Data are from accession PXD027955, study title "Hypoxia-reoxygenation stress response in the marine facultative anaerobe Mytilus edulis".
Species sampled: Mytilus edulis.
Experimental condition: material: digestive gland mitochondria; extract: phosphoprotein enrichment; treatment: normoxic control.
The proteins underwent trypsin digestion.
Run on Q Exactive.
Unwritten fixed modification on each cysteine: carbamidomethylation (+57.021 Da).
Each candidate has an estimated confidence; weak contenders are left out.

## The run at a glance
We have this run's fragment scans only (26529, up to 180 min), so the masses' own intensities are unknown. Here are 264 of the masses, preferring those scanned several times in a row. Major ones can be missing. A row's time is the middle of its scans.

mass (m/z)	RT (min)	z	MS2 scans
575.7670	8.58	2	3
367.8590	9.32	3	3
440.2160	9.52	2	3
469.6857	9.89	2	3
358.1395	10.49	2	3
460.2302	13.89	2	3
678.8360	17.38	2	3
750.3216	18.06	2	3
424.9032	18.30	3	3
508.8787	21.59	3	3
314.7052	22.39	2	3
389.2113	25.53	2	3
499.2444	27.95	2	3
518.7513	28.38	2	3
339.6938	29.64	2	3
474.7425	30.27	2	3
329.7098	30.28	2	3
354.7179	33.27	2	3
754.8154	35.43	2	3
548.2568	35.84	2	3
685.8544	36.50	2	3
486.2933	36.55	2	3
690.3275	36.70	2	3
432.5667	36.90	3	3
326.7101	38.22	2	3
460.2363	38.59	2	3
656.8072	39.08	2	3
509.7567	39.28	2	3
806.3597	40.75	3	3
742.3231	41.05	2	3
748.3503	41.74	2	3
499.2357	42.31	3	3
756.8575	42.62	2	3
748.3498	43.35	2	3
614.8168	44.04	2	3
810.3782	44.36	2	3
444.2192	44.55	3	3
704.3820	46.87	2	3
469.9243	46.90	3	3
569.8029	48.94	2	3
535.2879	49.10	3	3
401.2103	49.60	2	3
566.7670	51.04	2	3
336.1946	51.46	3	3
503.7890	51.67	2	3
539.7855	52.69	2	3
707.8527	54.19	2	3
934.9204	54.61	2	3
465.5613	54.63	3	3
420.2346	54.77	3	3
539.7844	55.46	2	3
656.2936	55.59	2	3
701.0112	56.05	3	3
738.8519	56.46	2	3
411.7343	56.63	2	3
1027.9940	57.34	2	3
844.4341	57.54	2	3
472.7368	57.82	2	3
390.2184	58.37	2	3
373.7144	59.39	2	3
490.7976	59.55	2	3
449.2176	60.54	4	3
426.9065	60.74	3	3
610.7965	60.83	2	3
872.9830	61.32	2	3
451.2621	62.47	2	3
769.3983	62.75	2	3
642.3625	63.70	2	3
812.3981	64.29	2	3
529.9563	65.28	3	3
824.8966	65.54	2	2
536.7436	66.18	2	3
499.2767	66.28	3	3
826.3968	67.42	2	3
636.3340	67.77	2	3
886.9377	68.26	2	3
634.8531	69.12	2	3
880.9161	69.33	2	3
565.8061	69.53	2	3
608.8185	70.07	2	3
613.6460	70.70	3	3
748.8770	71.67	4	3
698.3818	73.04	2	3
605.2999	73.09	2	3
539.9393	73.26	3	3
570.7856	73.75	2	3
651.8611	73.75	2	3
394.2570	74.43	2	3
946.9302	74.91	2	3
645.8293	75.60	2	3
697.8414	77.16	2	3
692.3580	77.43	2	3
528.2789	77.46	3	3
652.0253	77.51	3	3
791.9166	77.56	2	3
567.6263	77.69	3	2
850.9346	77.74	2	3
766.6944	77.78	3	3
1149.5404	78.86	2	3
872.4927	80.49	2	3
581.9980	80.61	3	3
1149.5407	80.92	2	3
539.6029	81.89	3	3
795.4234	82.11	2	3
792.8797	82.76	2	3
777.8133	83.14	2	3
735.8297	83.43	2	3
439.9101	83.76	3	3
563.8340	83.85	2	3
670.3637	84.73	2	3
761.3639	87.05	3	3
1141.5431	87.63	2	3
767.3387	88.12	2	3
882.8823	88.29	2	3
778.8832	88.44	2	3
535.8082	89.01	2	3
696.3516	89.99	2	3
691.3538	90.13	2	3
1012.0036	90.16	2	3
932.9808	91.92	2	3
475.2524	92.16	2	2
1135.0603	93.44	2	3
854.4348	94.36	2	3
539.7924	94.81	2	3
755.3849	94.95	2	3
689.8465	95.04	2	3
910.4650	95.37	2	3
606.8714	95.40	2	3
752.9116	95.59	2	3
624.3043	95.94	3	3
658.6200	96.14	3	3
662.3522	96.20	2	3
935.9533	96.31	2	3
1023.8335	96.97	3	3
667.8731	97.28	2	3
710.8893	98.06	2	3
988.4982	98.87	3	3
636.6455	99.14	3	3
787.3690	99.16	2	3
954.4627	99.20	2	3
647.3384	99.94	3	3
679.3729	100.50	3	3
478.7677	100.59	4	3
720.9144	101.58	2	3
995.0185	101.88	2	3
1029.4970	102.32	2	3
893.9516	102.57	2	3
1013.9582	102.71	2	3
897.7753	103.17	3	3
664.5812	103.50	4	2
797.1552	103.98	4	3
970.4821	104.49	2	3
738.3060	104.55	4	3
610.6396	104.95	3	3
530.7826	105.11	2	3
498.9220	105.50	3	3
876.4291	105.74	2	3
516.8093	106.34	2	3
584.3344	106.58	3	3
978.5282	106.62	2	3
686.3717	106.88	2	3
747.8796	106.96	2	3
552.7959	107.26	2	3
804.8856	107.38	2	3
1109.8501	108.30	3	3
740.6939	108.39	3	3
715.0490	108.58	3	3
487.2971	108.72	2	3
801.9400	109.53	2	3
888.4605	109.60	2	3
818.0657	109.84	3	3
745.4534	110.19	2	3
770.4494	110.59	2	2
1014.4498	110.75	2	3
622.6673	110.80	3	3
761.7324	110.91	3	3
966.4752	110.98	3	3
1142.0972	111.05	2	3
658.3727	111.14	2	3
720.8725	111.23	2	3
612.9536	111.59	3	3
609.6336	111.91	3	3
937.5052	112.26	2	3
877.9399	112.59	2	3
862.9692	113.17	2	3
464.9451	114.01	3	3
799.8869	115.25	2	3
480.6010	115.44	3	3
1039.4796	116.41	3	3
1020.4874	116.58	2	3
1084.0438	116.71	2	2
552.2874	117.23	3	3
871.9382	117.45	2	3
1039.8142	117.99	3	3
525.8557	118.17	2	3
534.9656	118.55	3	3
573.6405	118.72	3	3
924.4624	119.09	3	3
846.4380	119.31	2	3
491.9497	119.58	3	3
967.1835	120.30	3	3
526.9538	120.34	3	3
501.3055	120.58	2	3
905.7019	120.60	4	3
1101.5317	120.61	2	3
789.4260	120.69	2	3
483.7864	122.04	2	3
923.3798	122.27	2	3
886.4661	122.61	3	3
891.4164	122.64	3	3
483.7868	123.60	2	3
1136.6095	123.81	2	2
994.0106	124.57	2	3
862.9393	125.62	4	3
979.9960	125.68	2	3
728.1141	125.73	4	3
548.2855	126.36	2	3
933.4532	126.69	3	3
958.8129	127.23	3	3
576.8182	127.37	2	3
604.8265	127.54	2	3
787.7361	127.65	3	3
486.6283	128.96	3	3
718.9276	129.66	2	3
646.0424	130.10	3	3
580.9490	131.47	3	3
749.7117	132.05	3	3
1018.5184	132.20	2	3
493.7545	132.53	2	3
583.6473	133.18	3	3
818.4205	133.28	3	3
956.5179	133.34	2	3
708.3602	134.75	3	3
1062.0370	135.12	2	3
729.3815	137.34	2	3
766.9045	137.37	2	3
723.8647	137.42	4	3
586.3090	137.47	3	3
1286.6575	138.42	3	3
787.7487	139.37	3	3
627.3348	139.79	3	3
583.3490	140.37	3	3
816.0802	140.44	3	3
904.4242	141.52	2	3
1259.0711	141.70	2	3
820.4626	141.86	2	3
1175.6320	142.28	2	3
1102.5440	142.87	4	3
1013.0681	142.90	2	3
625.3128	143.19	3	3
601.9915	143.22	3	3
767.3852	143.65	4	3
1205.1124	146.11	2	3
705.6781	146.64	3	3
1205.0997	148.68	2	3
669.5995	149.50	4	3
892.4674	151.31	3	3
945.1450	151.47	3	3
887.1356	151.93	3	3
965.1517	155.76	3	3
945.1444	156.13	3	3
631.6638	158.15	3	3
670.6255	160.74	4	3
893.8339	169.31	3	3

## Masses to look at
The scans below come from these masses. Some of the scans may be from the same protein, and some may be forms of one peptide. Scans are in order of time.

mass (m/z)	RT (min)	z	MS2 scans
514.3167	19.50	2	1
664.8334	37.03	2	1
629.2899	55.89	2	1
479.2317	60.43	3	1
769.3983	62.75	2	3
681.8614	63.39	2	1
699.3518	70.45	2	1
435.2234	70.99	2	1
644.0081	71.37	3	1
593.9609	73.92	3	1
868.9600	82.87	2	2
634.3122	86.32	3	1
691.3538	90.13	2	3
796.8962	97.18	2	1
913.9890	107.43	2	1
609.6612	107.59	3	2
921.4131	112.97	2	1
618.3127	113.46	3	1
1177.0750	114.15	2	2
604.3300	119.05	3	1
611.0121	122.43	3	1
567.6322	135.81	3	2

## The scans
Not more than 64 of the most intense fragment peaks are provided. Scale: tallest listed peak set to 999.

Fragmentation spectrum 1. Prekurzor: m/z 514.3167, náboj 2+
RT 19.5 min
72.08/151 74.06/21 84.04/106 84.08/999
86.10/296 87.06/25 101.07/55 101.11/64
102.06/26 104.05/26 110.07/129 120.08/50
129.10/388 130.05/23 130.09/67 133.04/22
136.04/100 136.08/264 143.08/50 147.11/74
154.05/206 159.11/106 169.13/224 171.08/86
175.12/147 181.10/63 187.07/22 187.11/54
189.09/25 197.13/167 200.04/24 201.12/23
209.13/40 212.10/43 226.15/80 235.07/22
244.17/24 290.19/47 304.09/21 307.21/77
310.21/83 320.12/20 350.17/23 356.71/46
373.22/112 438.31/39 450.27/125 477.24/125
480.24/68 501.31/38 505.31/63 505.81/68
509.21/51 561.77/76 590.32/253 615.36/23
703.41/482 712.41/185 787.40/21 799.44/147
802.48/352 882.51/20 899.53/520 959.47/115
Proposed sequence: KPVLINTSR
ID confidence: 0.99
Close rivals: -
Source protein: Glyoxylate reductase/hydroxypyruvate reductase (MEDL_9435, A0A8S3QIS5)
Peak assignments:
  84.08 imm K-17
  899.53 y8
  703.41 y6
  802.48 y7
  86.10 imm L/I
  590.32 y5
  72.08 imm V
  175.12 y1
  477.24 y4
  450.27 y8^2+
  310.21 internal-PVL
  226.15 b2
  307.21 b3-18
  505.81 precursor-17^2+
  101.11 a1
  505.31 precursor-18^2+
  209.13 b2-17
  438.31 b4
  87.06 imm N
  74.06 imm T
  882.51 y8-17
Likely also present: SM(ox)SVYCSPNKPTR [z=3] - b2 235.07, y3 373.22, y4 501.31, y5 615.36, y6 712.41, y7 799.44, y8 959.47

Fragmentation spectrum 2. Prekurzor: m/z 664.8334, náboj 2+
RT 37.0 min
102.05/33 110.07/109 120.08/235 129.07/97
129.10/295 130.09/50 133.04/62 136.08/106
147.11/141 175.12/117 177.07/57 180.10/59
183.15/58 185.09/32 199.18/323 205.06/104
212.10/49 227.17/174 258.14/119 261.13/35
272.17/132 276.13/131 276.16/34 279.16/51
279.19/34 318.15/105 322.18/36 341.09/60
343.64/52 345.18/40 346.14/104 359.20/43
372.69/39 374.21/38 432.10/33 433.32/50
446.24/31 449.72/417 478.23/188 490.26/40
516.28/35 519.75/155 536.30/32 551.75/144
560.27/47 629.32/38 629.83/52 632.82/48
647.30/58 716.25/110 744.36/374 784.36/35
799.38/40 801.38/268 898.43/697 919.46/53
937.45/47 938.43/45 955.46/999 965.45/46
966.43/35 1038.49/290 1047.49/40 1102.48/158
Proposed sequence: LLM(ox)GPGPSNSSPR
ID confidence: 0.99
Close rivals: -
Source protein: AGXT (MEDL_35638, A0A8S3SLZ8)
Peak assignments:
  955.46 y10
  898.43 y9
  449.72 y9^2+
  744.36 y7
  199.18 a2
  1038.49 y11-64
  801.38 y8
  478.23 y10^2+
  227.17 b2
  1102.48 y11
  519.75 y11-64^2+
  551.75 y11^2+
  272.17 y2
  175.12 y1
  318.15 internal-LM(ox)G
  205.06 internal-M(ox)G
  647.30 y6
  177.07 internal-M(ox)G-28
  212.10 internal-GPG
  937.45 y10-18
  560.27 y5
  938.43 y10-17
  359.20 y3
  372.69 y7^2+
  374.21 b3
  784.36 y8-17
  261.13 internal-LM(ox)
  185.09 internal-PS
  446.24 y4

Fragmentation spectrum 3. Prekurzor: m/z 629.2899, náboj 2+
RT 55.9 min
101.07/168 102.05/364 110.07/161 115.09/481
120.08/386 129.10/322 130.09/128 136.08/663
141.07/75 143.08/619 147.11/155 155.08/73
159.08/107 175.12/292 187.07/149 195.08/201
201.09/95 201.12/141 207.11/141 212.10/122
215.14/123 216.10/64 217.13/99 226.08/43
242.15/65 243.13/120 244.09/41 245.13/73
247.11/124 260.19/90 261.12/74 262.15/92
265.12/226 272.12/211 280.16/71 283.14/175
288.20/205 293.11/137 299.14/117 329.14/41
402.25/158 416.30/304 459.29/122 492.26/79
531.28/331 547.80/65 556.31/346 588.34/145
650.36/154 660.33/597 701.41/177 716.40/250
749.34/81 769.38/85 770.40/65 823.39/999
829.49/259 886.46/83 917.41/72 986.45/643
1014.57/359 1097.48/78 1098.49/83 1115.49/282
Proposed sequence: AAEYYEENLR
ID confidence: 0.99
Close rivals: -
Source protein: GPSM2 (MEDL_8207, A0A8S3QCM1)
Peak assignments:
  823.39 y6
  136.08 imm Y
  986.45 y7
  143.08 b2
  660.33 y5
  115.09 a2
  102.05 imm E
  531.28 y4
  175.12 y1
  1115.49 y8
  265.12 internal-EY-28
  272.12 b3
  288.20 y2
  402.25 y3
  293.11 internal-EY
  201.09 internal-AE
  1098.49 y8-18 M+1
  1097.48 y8-18
  216.10 internal-EN-28
  226.08 internal-EN-18
  244.09 internal-EN
Likely also present: FPGQLNADLRK [z=2] - y1 147.11, b2 245.13, y3 416.30, y6 716.40, y7 829.49, y9 1014.57

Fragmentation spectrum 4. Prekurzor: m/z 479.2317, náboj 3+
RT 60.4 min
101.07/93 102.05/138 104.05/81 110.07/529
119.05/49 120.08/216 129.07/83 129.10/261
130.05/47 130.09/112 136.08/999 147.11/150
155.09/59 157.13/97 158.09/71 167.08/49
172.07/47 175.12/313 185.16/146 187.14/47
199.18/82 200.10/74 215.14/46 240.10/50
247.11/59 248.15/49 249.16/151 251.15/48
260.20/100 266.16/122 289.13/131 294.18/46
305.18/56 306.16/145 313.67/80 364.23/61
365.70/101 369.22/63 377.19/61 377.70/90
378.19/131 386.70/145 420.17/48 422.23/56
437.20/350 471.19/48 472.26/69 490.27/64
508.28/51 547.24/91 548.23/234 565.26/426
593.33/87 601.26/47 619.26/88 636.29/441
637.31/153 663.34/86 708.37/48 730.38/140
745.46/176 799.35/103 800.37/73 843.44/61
Proposed sequence: HKLEEYAQMMR
ID confidence: 0.99
Close rivals: -
Source protein: UspA domain-containing protein (MEDL_14608, A0A8S3QYF4)
Peak assignments:
  136.08 imm Y
  110.07 imm H
  636.29 y5
  565.26 y4
  437.20 y3
  175.12 y1
  548.23 y4-17
  306.16 y2
  102.05 imm E
  289.13 y2-17
  266.16 b2
  799.35 y6
  101.07 imm Q
  547.24 y4-18
  104.05 imm M
  200.10 internal-AQ
  158.09 y1-17
  490.27 b4-18
  508.28 b4
  248.15 b2-18
  420.17 y3-17

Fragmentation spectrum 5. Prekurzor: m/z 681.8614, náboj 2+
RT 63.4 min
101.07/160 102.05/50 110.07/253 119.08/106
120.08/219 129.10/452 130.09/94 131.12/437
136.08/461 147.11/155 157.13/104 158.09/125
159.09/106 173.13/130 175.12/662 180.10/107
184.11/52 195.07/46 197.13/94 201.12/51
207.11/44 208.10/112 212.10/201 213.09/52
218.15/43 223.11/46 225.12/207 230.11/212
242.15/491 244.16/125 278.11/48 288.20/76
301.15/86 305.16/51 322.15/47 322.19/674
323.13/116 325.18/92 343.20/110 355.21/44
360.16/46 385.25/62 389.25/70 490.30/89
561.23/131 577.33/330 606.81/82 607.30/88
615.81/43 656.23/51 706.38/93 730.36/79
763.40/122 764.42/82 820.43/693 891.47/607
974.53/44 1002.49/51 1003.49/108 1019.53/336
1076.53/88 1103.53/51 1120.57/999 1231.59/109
Proposed sequence: IQTQAGWSTTLR via the M+1 peak
ID confidence: 0.90
Close rivals: -
Source protein: SLC25A3 (MEDL_67420, A0A8S3VLU2)
Peak assignments:
  1120.57 y10
  820.43 y7
  175.12 y1
  891.47 y8
  242.15 b2
  1019.53 y9
  577.33 y5
  230.11 internal-QT
  225.12 b2-17
  212.10 internal-QT-18
  101.07 imm Q
  158.09 y1-17
  763.40 y6
  343.20 b3
  1231.59 y11-17
  1003.49 y9-17 M+1
  159.09 imm W
  325.18 b3-18
  490.30 y4
  301.15 internal-TQA
  288.20 y2
  389.25 y3
  1002.49 y9-17
  615.81 y11-18^2+

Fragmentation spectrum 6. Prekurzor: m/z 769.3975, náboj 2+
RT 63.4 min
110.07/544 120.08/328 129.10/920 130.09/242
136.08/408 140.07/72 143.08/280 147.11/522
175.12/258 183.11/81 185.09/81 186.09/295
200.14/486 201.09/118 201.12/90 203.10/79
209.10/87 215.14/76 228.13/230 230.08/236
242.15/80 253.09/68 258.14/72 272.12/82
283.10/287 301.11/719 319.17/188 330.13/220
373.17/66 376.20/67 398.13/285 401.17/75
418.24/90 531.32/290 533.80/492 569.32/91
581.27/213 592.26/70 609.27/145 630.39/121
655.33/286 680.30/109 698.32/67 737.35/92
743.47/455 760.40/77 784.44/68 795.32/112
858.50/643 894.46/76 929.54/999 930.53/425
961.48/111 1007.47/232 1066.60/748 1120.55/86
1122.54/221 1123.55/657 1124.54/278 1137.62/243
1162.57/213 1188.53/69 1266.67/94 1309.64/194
Proposed sequence: AAEEAHADLVIVGSR
ID confidence: 0.90
Close rivals: -
Source protein: UspA domain-containing protein (MEDL_14608, A0A8S3QYF4)
Peak assignments:
  929.54 y9
  1066.60 y10
  858.50 y8
  110.07 imm H
  533.80 y10^2+
  743.47 y7
  531.32 y5
  143.08 b2
  175.12 y1
  1007.47 b10
  330.13 internal-AEE
  581.27 a6
  319.17 y3
  609.27 b6
  630.39 y6
  201.09 internal-AE
  795.32 b8
  680.30 b7
  1266.67 y12
  569.32 y11^2+
  418.24 y4
  209.10 internal-AH
  1120.55 b11
  272.12 b3
  760.40 precursor-18^2+
  401.17 b4
  373.17 a4

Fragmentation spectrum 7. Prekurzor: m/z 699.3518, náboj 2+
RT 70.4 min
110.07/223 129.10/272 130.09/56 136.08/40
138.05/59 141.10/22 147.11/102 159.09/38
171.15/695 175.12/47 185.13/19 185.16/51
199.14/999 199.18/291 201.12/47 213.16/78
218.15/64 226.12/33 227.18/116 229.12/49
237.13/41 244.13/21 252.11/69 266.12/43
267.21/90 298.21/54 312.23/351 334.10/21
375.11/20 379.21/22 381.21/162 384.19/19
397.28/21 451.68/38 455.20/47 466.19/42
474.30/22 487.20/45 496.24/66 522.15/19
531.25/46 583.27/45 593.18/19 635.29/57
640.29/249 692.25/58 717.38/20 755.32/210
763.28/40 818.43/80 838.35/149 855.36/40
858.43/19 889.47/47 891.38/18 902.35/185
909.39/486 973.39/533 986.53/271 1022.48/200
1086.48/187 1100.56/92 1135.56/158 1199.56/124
Proposed sequence: VVLIAM(ox)DGSDYAK
ID confidence: 0.99
Close rivals: -
Source protein: UspA domain-containing protein (MEDL_14608, A0A8S3QYF4)
Peak assignments:
  199.14 b2
  171.15 a2
  973.39 y9
  909.39 y9-64
  312.23 b3
  199.18 internal-LI-28
  129.10 y1-18
  640.29 y6
  755.32 y7
  1022.48 y10-64
  1086.48 y10
  902.35 y8
  381.21 y3
  1135.56 y11-64
  838.35 y8-64
  1199.56 y11
  227.18 internal-LI
  147.11 y1
  213.16 internal-VL
  496.24 y4
  218.15 y2
  130.09 y1-17
  298.21 internal-LIA
  185.16 internal-VL-28
  201.12 y2-17
  455.20 y9-64^2+
  487.20 y9^2+
  583.27 y5
  136.08 imm Y
  451.68 y8^2+
  334.10 internal-AM(ox)D
  375.11 internal-DGSD
  185.13 internal-IA
Likely also present: TDKWIDVHNPATNEVVTR [z=3] - y1 175.12, y4 474.30, b4 531.25, y6 717.38, y8 889.47, y9 986.53, y10 1100.56

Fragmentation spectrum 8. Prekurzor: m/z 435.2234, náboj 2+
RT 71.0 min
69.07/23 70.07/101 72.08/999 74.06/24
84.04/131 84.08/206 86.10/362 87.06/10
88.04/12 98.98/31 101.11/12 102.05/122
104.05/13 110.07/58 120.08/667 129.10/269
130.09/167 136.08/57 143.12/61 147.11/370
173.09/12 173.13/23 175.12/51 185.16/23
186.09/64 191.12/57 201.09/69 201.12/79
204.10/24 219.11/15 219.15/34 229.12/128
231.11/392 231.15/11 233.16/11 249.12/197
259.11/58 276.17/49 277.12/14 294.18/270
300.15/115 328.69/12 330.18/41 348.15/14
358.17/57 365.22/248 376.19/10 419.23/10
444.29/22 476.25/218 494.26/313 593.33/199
Proposed sequence: EFVEAFK
ID confidence: 0.99
Close rivals: -
Source protein: RDH13 (MEDL_62966, A0A8S3VAZ7)
Peak assignments:
  72.08 imm V
  120.08 imm F
  147.11 y1
  494.26 y4
  294.18 y2
  129.10 y1-18
  365.22 y3
  476.25 y4-18
  84.08 imm K-17
  593.33 y5
  249.12 a2
  130.09 y1-17
  84.04 imm E-18
  229.12 internal-VE
  102.05 a1
  300.15 internal-VEA
  201.12 internal-VE-28
  201.09 internal-EA
  259.11 b2-18
  358.17 b3-18
  191.12 internal-AF-28
  276.17 y2-18
  219.11 internal-AF
  277.12 b2
  348.15 internal-EAF
  101.11 imm K
  173.09 internal-EA-28
  376.19 b3

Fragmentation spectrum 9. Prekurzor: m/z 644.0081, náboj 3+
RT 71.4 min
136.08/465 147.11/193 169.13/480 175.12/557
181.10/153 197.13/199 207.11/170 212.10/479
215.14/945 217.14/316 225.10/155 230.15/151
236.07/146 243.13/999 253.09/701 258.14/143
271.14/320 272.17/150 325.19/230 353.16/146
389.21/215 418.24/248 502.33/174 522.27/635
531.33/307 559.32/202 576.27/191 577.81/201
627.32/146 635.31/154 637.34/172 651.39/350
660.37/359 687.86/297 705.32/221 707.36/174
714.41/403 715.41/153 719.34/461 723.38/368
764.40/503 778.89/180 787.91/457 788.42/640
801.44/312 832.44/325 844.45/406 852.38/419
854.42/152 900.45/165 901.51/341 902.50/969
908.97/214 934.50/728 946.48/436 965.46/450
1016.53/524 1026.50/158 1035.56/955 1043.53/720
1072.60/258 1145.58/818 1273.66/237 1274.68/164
Proposed sequence: IEIEATKEDLQEIKDR
ID confidence: 0.99
Close rivals: -
Source protein: K Homology domain-containing protein (MEDL_6202, A0A8S3Q657)
Peak assignments:
  243.13 b2
  215.14 a2
  1145.58 y9
  788.42 y6
  175.12 y1
  1016.53 y8
  787.91 y13^2+
  844.45 y14^2+
  723.38 y12^2+
  660.37 y5
  901.51 y7
  531.33 y4
  687.86 y11^2+
  418.24 y3
  1273.66 y10
  908.97 y15^2+
  778.89 y13-18^2+
  637.34 y10^2+
  900.45 y15-17^2+
  627.32 b11-17^2+

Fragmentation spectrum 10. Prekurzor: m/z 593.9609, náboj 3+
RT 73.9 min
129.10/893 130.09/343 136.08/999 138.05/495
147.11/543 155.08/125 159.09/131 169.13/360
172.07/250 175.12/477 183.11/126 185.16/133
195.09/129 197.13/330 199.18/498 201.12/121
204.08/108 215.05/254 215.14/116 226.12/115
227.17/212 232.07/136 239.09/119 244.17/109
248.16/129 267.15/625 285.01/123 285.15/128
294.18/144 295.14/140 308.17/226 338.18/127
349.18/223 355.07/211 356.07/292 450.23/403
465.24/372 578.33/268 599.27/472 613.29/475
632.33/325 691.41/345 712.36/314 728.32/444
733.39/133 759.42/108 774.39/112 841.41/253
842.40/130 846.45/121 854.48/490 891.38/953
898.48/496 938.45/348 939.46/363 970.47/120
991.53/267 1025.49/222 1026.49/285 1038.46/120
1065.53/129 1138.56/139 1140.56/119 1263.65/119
Proposed sequence: ACGNLGNTHYLLGNFK via the M+1 peak
ID confidence: 0.99
Close rivals: -
Source protein: GPSM2 (MEDL_8207, A0A8S3QCM1)
Peak assignments:
  136.08 imm Y
  129.10 y1-18
  147.11 y1
  854.48 y7
  465.24 y4
  691.41 y6
  130.09 y1-17
  632.33 y11^2+
  578.33 y5
  991.53 y8
  294.18 y2
  232.07 b2
  285.15 internal-GNL
  1263.65 y11
  204.08 a2

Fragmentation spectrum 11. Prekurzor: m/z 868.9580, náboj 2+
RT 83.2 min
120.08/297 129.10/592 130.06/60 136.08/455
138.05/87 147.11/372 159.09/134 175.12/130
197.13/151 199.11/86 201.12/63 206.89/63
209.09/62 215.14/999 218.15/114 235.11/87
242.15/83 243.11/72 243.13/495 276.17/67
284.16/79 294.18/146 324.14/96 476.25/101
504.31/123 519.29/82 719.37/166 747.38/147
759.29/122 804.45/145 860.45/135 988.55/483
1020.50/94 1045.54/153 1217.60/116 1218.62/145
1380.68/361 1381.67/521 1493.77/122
Proposed sequence: EIIYNDIRPQEFAK via the M+1 peak
ID confidence: 0.99
Close rivals: -
Source protein: Glyoxylate reductase/hydroxypyruvate reductase (MEDL_9435, A0A8S3QIS5)
Peak assignments:
  215.14 a2
  129.10 y1-18
  243.13 b2
  988.55 y8
  136.08 imm Y
  147.11 y1
  1380.68 y11
  120.08 imm F
  719.37 y6
  747.38 y12^2+
  1493.77 y12
  218.15 y2
  476.25 y4-18
  519.29 b4
  201.12 y2-17

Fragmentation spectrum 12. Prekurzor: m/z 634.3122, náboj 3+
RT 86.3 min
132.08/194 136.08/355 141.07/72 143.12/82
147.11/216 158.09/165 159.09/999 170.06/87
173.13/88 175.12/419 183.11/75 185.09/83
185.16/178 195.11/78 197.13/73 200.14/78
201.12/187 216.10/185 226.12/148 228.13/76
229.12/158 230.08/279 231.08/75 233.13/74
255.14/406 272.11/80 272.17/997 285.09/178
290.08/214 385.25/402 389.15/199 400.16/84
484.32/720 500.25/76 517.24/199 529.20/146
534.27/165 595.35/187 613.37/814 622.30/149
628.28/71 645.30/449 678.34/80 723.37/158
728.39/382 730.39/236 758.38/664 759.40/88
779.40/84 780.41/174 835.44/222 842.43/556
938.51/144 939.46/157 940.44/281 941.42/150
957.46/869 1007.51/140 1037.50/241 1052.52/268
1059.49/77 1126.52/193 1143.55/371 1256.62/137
Proposed sequence: KCEVQIWDNDEVIPR
ID confidence: 0.99
Close rivals: -
Source protein: Glyoxylate reductase/hydroxypyruvate reductase (MEDL_9435, A0A8S3QIS5)
Peak assignments:
  159.09 imm W
  272.17 y2
  957.46 y8
  613.37 y5
  484.32 y4
  758.38 b6
  842.43 y7
  645.30 b5
  175.12 y1
  255.14 y2-17
  385.25 y3
  728.39 y6
  1143.55 y9
  940.44 y8-17
  230.08 internal-DN
  730.39 a6
  290.08 internal-CE
  517.24 b4
  389.15 internal-CEV
  1126.52 y9-17
  201.12 internal-EV-28
  595.35 y5-18
  158.09 y1-17
  229.12 internal-EV
  939.46 y8-18
  1256.62 y10
  400.16 b3-18
  272.11 b2-17
  200.14 internal-VQ-28
  1059.49 b8
  228.13 internal-VQ
  628.28 b5-17

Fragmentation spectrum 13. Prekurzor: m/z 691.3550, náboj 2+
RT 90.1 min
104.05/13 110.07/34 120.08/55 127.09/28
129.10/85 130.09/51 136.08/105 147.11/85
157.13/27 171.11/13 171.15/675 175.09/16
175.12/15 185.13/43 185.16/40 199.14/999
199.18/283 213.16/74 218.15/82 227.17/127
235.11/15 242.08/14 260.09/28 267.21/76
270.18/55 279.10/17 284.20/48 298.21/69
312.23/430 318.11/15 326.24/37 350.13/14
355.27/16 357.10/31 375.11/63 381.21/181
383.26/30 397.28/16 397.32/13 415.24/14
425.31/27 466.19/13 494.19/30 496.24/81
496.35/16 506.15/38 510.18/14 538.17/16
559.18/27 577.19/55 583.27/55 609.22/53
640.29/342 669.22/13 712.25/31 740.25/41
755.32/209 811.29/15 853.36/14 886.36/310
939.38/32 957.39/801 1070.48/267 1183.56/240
Against scan 7, this peptide measures about 15.99 Da lighter. Shared peaks include that scan's b3, y1, y2, y3, y4, y5, y6 and y7. Shifted by that mass: that scan's y8 to 886.36, y9 to 957.39, y10 to 1070.48, y11 to 1183.56.
Proposed sequence: VVLIAMDGSDYAK
ID confidence: 0.99
Close rivals: -
Source protein: UspA domain-containing protein (MEDL_14608, A0A8S3QYF4)
Peak assignments:
  199.14 b2
  957.39 y9
  171.15 a2
  312.23 b3
  640.29 y6
  886.36 y8
  199.18 internal-LI-28
  1070.48 y10
  1183.56 y11
  755.32 y7
  381.21 y3
  227.17 internal-LI
  136.08 imm Y
  147.11 y1
  129.10 y1-18
  218.15 y2
  496.24 y4
  213.16 internal-VL
  298.21 internal-LIA
  375.11 internal-DGSD
  583.27 y5
  130.09 y1-17
  185.13 internal-IA
  185.16 internal-VL-28
  326.24 internal-VLI
  939.38 y9-18
  260.09 internal-DGS
  425.31 b4
  157.13 internal-IA-28
  279.10 internal-DY
  397.28 internal-VLIA
  496.35 b5
  318.11 internal-AMD
  235.11 internal-YA
  242.08 internal-DGS-18
  350.13 internal-DYA
  104.05 imm M

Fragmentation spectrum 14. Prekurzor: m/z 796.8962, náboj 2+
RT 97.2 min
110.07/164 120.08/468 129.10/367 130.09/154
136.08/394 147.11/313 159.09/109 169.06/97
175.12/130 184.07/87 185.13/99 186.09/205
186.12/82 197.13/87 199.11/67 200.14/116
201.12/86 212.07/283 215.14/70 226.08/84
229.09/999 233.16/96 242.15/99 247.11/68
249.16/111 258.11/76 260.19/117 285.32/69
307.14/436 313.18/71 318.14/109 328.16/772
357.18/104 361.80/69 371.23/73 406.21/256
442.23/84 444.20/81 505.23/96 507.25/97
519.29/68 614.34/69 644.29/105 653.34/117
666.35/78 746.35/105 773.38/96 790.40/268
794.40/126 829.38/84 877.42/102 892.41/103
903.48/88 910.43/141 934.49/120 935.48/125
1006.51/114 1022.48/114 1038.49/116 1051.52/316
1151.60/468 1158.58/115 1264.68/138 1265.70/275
Proposed sequence: LAQEIQDEFLVCK
ID confidence: 0.90
Close rivals: -
Source protein: TRIM56 (MEDL_66940, A0A8S3VDC5)
Peak assignments:
  120.08 imm F
  307.14 y2
  129.10 y1-18
  147.11 y1
  406.21 y3
  130.09 y1-17
  910.43 y7
  1038.49 y8
  357.18 internal-IQD
  892.41 y7-18
  185.13 b2
  505.23 internal-DEFL
  442.23 b4
  666.35 b6-17
  313.18 b3
  519.29 y4
Likely also present: NNVLTFIHTYEIK [z=2] - b2 229.09, y2 260.19, b3 328.16, y5 653.34, y6 790.40, y9 1151.60

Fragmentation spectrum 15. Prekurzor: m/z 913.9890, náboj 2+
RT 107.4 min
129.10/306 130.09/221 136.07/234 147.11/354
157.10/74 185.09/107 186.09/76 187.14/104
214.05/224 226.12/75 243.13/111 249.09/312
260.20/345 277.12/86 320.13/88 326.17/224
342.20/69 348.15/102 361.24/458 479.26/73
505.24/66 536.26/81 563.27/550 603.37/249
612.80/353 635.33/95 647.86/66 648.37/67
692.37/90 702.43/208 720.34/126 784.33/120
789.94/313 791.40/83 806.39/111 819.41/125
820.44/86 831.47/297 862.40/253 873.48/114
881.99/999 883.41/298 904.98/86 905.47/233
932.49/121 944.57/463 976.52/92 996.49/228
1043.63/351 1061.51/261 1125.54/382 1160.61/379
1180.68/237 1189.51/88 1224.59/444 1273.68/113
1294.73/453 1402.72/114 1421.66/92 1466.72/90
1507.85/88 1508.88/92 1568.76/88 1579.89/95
Proposed sequence: TM(ox)AGGVNHVIEVLETIK
ID confidence: 0.99
Close rivals: -
Source protein: PrlC (MEDL_62017, A0A8S3UXM1)
Peak assignments:
  881.99 precursor-64^2+
  563.27 b11^2+
  944.57 y8
  361.24 y3
  1294.73 y11
  1224.59 b12
  1125.54 b11
  147.11 y1
  612.80 b12^2+
  1043.63 y9
  260.20 y2
  789.94 y15^2+
  249.09 b2
  129.10 y1-18
  883.41 b9
  831.47 y7
  603.37 y5
  1180.68 y10
  905.47 precursor-17^2+
  996.49 b10
  130.09 y1-17
  702.43 y6
  720.34 b8-64
  819.41 b9-64
  932.49 b10-64
  784.33 b8
  1402.72 b14-64
  1273.68 b13-64
  243.13 internal-IE
  185.09 b2-64
  1466.72 b14
  1507.85 y14
  320.13 b3
  904.98 precursor-18^2+
  186.09 internal-AGG
  157.10 internal-GV
  479.26 internal-HVIE
  342.20 internal-VIE
  647.86 y11^2+

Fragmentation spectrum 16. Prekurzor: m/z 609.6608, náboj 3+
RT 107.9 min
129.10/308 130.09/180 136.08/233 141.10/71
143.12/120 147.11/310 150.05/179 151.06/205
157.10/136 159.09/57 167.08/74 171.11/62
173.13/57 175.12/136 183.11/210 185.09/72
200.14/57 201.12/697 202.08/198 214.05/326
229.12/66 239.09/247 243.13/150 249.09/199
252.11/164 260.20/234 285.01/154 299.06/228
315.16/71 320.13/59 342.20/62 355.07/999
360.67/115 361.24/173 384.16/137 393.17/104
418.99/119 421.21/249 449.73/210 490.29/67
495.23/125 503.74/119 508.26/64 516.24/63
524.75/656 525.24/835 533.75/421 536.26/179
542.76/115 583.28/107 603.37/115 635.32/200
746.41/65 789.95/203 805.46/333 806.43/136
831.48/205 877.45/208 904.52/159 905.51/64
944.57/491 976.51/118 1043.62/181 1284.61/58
Same neutral mass as scan 15, at another charge and at about the same time. Shared peaks include that scan's y1, y2, y3, y5, y7, y8, y9 and y15^2+.
Proposed sequence: TM(ox)AGGVNHVIEVLETIK
ID confidence: 0.99
Close rivals: -
Source protein: PrlC (MEDL_62017, A0A8S3UXM1)
Peak assignments:
  944.57 y8
  147.11 y1
  129.10 y1-18
  260.20 y2
  831.48 y7
  789.95 y15^2+
  249.09 b2
  1043.62 y9
  130.09 y1-17
  361.24 y3
  384.16 b8-17^2+
  603.37 y5
  583.28 b7-64
  185.09 b2-64
  490.29 y4
  342.20 internal-VIE
  320.13 b3

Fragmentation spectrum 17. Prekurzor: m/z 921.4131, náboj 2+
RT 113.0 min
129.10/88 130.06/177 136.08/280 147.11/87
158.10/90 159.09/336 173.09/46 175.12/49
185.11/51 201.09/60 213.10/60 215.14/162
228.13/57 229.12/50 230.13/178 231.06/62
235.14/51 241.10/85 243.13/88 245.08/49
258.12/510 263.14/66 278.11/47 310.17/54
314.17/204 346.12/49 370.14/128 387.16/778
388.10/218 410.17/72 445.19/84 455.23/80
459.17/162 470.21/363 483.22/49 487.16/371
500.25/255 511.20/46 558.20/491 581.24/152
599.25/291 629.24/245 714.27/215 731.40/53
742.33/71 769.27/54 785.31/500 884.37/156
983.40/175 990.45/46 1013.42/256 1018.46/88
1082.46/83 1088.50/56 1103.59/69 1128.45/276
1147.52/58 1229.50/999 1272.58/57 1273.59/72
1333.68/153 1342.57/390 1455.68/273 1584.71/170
Proposed sequence: WAELITDEVADECYK
ID confidence: 0.99
Close rivals: -
Source protein: K Homology domain-containing protein (MEDL_6202, A0A8S3Q657)
Peak assignments:
  1229.50 y10
  387.16 b3
  258.12 b2
  785.31 y6
  1342.57 y11
  470.21 y3
  159.09 imm W
  599.25 y4
  136.08 imm Y
  1128.45 y9
  1455.68 y12
  1013.42 y8
  500.25 b4
  714.27 y5
  314.17 internal-AEL
  230.13 a2
  1584.71 y13
  215.14 internal-IT
  884.37 y7
  581.24 y4-18
  243.13 internal-EL
  129.10 y1-18
  147.11 y1
  445.19 internal-TDEV
  201.09 internal-AE
  310.17 y2
  229.12 internal-EV
  346.12 internal-TDE
  245.08 internal-DE
  173.09 internal-AE-28

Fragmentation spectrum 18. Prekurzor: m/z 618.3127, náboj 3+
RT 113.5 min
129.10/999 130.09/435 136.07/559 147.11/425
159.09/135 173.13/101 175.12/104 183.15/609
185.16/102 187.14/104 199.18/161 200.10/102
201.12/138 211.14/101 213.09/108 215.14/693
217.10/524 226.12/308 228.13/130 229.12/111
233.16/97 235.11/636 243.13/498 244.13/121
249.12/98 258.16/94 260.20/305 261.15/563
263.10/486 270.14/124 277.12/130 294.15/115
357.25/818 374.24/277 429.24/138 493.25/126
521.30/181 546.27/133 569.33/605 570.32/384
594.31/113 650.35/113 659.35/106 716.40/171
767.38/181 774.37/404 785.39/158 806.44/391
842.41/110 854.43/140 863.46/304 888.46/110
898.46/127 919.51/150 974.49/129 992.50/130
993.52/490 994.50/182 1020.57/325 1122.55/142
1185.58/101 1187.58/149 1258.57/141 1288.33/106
Proposed sequence: FDAQSFHTIGVEFLNK
ID confidence: 0.99
Close rivals: -
Source protein: small monomeric GTPase (MEDL_65875, A0A8S3VE28)
Peak assignments:
  129.10 y1-18
  235.11 a2
  261.15 y2
  263.10 b2
  130.09 y1-17
  147.11 y1
  806.44 y7
  1020.57 y9
  374.24 y3
  521.30 y4
  919.51 y8
  244.13 y2-17
  650.35 y5
  1185.58 b11-18

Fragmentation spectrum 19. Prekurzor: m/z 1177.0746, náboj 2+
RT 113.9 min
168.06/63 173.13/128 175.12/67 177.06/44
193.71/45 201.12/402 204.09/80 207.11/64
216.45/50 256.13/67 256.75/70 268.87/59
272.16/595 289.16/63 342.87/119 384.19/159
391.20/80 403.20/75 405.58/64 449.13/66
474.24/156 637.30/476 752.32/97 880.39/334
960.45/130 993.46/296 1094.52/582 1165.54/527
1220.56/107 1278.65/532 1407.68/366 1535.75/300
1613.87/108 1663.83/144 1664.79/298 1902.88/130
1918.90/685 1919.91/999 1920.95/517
Proposed sequence: TVAYPSAQQELATLQDYANNR
ID confidence: 0.99
Close rivals: -
Source protein: PrlC (MEDL_62017, A0A8S3UXM1)
Peak assignments:
  1919.91 y17 M+1
  1918.90 y17
  272.16 b3
  1094.52 y9
  1278.65 y11
  1165.54 y10
  637.30 y5
  201.12 b2
  1407.68 y12
  880.39 y7
  1535.75 y13
  993.46 y8
  384.19 internal-PSAQ
  474.24 y4
  1663.83 y14
  173.13 a2
  752.32 y6
  403.20 y3
  256.13 internal-PSA
  175.12 y1
  289.16 y2

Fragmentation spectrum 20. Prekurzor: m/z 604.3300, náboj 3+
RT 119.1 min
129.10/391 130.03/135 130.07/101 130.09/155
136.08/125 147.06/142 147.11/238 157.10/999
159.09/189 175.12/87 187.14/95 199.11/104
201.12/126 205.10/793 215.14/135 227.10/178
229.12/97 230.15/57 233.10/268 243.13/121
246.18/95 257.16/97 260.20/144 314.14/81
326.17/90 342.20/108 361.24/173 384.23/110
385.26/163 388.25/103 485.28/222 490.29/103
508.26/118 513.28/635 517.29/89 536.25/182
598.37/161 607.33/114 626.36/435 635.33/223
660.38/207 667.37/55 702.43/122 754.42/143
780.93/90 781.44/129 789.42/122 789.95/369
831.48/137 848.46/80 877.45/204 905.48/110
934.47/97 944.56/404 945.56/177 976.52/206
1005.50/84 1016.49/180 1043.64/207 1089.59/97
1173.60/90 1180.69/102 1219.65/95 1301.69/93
Relative to scan 16, the neutral mass is about 15.99 Da lighter. Recurring here: that scan's y1, y2, y3, y4, y7, y8, y9 and y15^2+. Shifted by that mass: that scan's b2 to 233.10.
Proposed sequence: TMAGGVNHVIEVLETIK
ID confidence: 0.99
Close rivals: -
Source protein: PrlC (MEDL_62017, A0A8S3UXM1)
Peak assignments:
  205.10 a2
  944.56 y8
  129.10 y1-18
  789.95 y15^2+
  233.10 b2
  147.11 y1
  1043.64 y9
  361.24 y3
  130.09 y1-17
  260.20 y2
  754.42 y14^2+
  831.48 y7
  781.44 y15-17^2+
  702.43 y6
  342.20 internal-VIE
  490.29 y4
  1180.69 y10
  780.93 y15-18^2+

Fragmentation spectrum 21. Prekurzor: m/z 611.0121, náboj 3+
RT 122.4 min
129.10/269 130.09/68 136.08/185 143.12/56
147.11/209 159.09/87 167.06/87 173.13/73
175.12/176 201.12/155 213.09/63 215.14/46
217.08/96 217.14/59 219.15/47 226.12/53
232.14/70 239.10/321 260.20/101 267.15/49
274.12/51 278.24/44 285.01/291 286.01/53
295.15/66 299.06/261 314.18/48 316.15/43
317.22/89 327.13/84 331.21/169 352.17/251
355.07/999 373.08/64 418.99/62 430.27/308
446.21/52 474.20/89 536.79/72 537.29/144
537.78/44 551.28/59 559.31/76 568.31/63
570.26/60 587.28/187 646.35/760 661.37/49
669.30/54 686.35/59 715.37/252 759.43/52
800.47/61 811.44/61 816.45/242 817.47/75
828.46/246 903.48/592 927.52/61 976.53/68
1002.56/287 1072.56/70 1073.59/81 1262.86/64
Proposed sequence: KLPDNFLVSGLSEVVGR via the M+1 peak
ID confidence: 0.99
Close rivals: -
Source protein: TRIM56 (MEDL_66940, A0A8S3VDC5)
Peak assignments:
  646.35 y6
  903.48 y9
  430.27 y4
  1002.56 y10
  715.37 b6
  828.46 b7
  816.45 y8
  587.28 internal-PDNFL
  175.12 y1
  331.21 y3
  474.20 internal-PDNF
  327.13 internal-PDN
  232.14 y2
  568.31 b5
  811.44 b7-17
  927.52 b8
  800.47 a7
  686.35 internal-PDNFLV
  551.28 b5-17
  759.43 y7
  314.18 y3-17
  316.15 internal-SEV

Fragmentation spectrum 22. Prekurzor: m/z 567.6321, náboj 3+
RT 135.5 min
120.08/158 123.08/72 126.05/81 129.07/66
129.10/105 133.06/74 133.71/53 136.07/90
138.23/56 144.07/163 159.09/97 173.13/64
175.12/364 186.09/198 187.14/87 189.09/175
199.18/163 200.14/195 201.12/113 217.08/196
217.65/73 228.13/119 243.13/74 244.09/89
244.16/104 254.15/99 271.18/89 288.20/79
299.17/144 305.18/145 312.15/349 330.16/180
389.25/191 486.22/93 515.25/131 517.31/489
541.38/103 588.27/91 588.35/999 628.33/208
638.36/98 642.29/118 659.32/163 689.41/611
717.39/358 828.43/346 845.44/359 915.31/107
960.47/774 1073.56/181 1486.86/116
Proposed sequence: DTLANLLDQEAQTLR
ID confidence: 0.99
Close rivals: -
Source protein: UspA domain-containing protein (MEDL_14608, A0A8S3QYF4)
Peak assignments:
  588.35 y5
  960.47 y8
  517.31 y4
  175.12 y1
  845.44 y7
  717.39 y6
  312.15 b3-18
  828.43 y7-17
  628.33 b6
  186.09 internal-AN
  217.08 b2
  200.14 internal-NL-28
  389.25 y3
  1073.56 y9
  330.16 b3
  189.09 a2
  299.17 internal-LAN
  515.25 b5
  228.13 internal-NL
  486.22 internal-LDQE
  244.09 internal-DQ
  271.18 y2-17
  288.20 y2

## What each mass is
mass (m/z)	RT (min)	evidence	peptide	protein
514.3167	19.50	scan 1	KPVLINTSR	Glyoxylate reductase/hydroxypyruvate reductase (A0A8S3QIS5)
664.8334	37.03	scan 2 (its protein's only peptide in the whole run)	LLM(ox)GPGPSNSSPR	AGXT (A0A8S3SLZ8) (rests on one peptide)
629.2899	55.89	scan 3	AAEYYEENLR	GPSM2 (A0A8S3QCM1)
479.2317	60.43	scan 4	HKLEEYAQMMR	UspA domain-containing protein (A0A8S3QYF4)
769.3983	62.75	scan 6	AAEEAHADLVIVGSR	UspA domain-containing protein (A0A8S3QYF4)
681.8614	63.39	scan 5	IQTQAGWSTTLR via the M+1 peak	SLC25A3 (A0A8S3VLU2)
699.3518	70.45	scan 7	VVLIAM(ox)DGSDYAK	UspA domain-containing protein (A0A8S3QYF4)
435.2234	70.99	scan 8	EFVEAFK	RDH13 (A0A8S3VAZ7)
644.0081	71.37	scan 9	IEIEATKEDLQEIKDR	K Homology domain-containing protein (A0A8S3Q657)
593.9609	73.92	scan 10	ACGNLGNTHYLLGNFK via the M+1 peak	GPSM2 (A0A8S3QCM1)
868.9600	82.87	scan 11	EIIYNDIRPQEFAK via the M+1 peak	Glyoxylate reductase/hydroxypyruvate reductase (A0A8S3QIS5)
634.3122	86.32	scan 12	KCEVQIWDNDEVIPR	Glyoxylate reductase/hydroxypyruvate reductase (A0A8S3QIS5)
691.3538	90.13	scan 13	VVLIAMDGSDYAK	UspA domain-containing protein (A0A8S3QYF4)
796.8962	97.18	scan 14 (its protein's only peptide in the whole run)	LAQEIQDEFLVCK	TRIM56 (A0A8S3VDC5) (rests on one peptide)
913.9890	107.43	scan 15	TM(ox)AGGVNHVIEVLETIK	PrlC (A0A8S3UXM1)
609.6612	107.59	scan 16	TM(ox)AGGVNHVIEVLETIK	PrlC (A0A8S3UXM1)
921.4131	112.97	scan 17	WAELITDEVADECYK	K Homology domain-containing protein (A0A8S3Q657)
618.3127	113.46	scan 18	FDAQSFHTIGVEFLNK	small monomeric GTPase (A0A8S3VE28)
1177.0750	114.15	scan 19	TVAYPSAQQELATLQDYANNR	PrlC (A0A8S3UXM1)
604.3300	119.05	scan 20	TMAGGVNHVIEVLETIK	PrlC (A0A8S3UXM1)
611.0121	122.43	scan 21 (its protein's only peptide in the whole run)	KLPDNFLVSGLSEVVGR via the M+1 peak	TRIM56 (A0A8S3VDC5) (rests on one peptide)
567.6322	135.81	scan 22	DTLANLLDQEAQTLR	UspA domain-containing protein (A0A8S3QYF4)

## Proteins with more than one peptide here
- Scans 1, 11 and 12: 3 peptides of Glyoxylate reductase/hydroxypyruvate reductase (MEDL_9435, A0A8S3QIS5). These scans cover residues 23-37, 174-187 and 230-238 of its 316 residues.
- Scans 3 and 10: 2 peptides of GPSM2 (MEDL_8207, A0A8S3QCM1). These scans cover residues 147-156 and 170-185 of its 537 residues.
- Scans 4, 6, 7, 13 and 22: 4 peptides of UspA domain-containing protein (MEDL_14608, A0A8S3QYF4). These scans cover residues 11-23, 67-92 and 115-129 of its 179 residues.
- Scans 9 and 17: 2 peptides of K Homology domain-containing protein (MEDL_6202, A0A8S3Q657). These scans cover residues 76-90 and 225-240 of its 310 residues.
- Scans 14 and 21: 2 peptides of TRIM56 (MEDL_66940, A0A8S3VDC5). These scans cover residues 226-238 and 298-314 of its 694 residues.
- Scans 15, 16, 19 and 20: 2 peptides of PrlC (MEDL_62017, A0A8S3UXM1). These scans cover residues 200-237 of its 262 residues.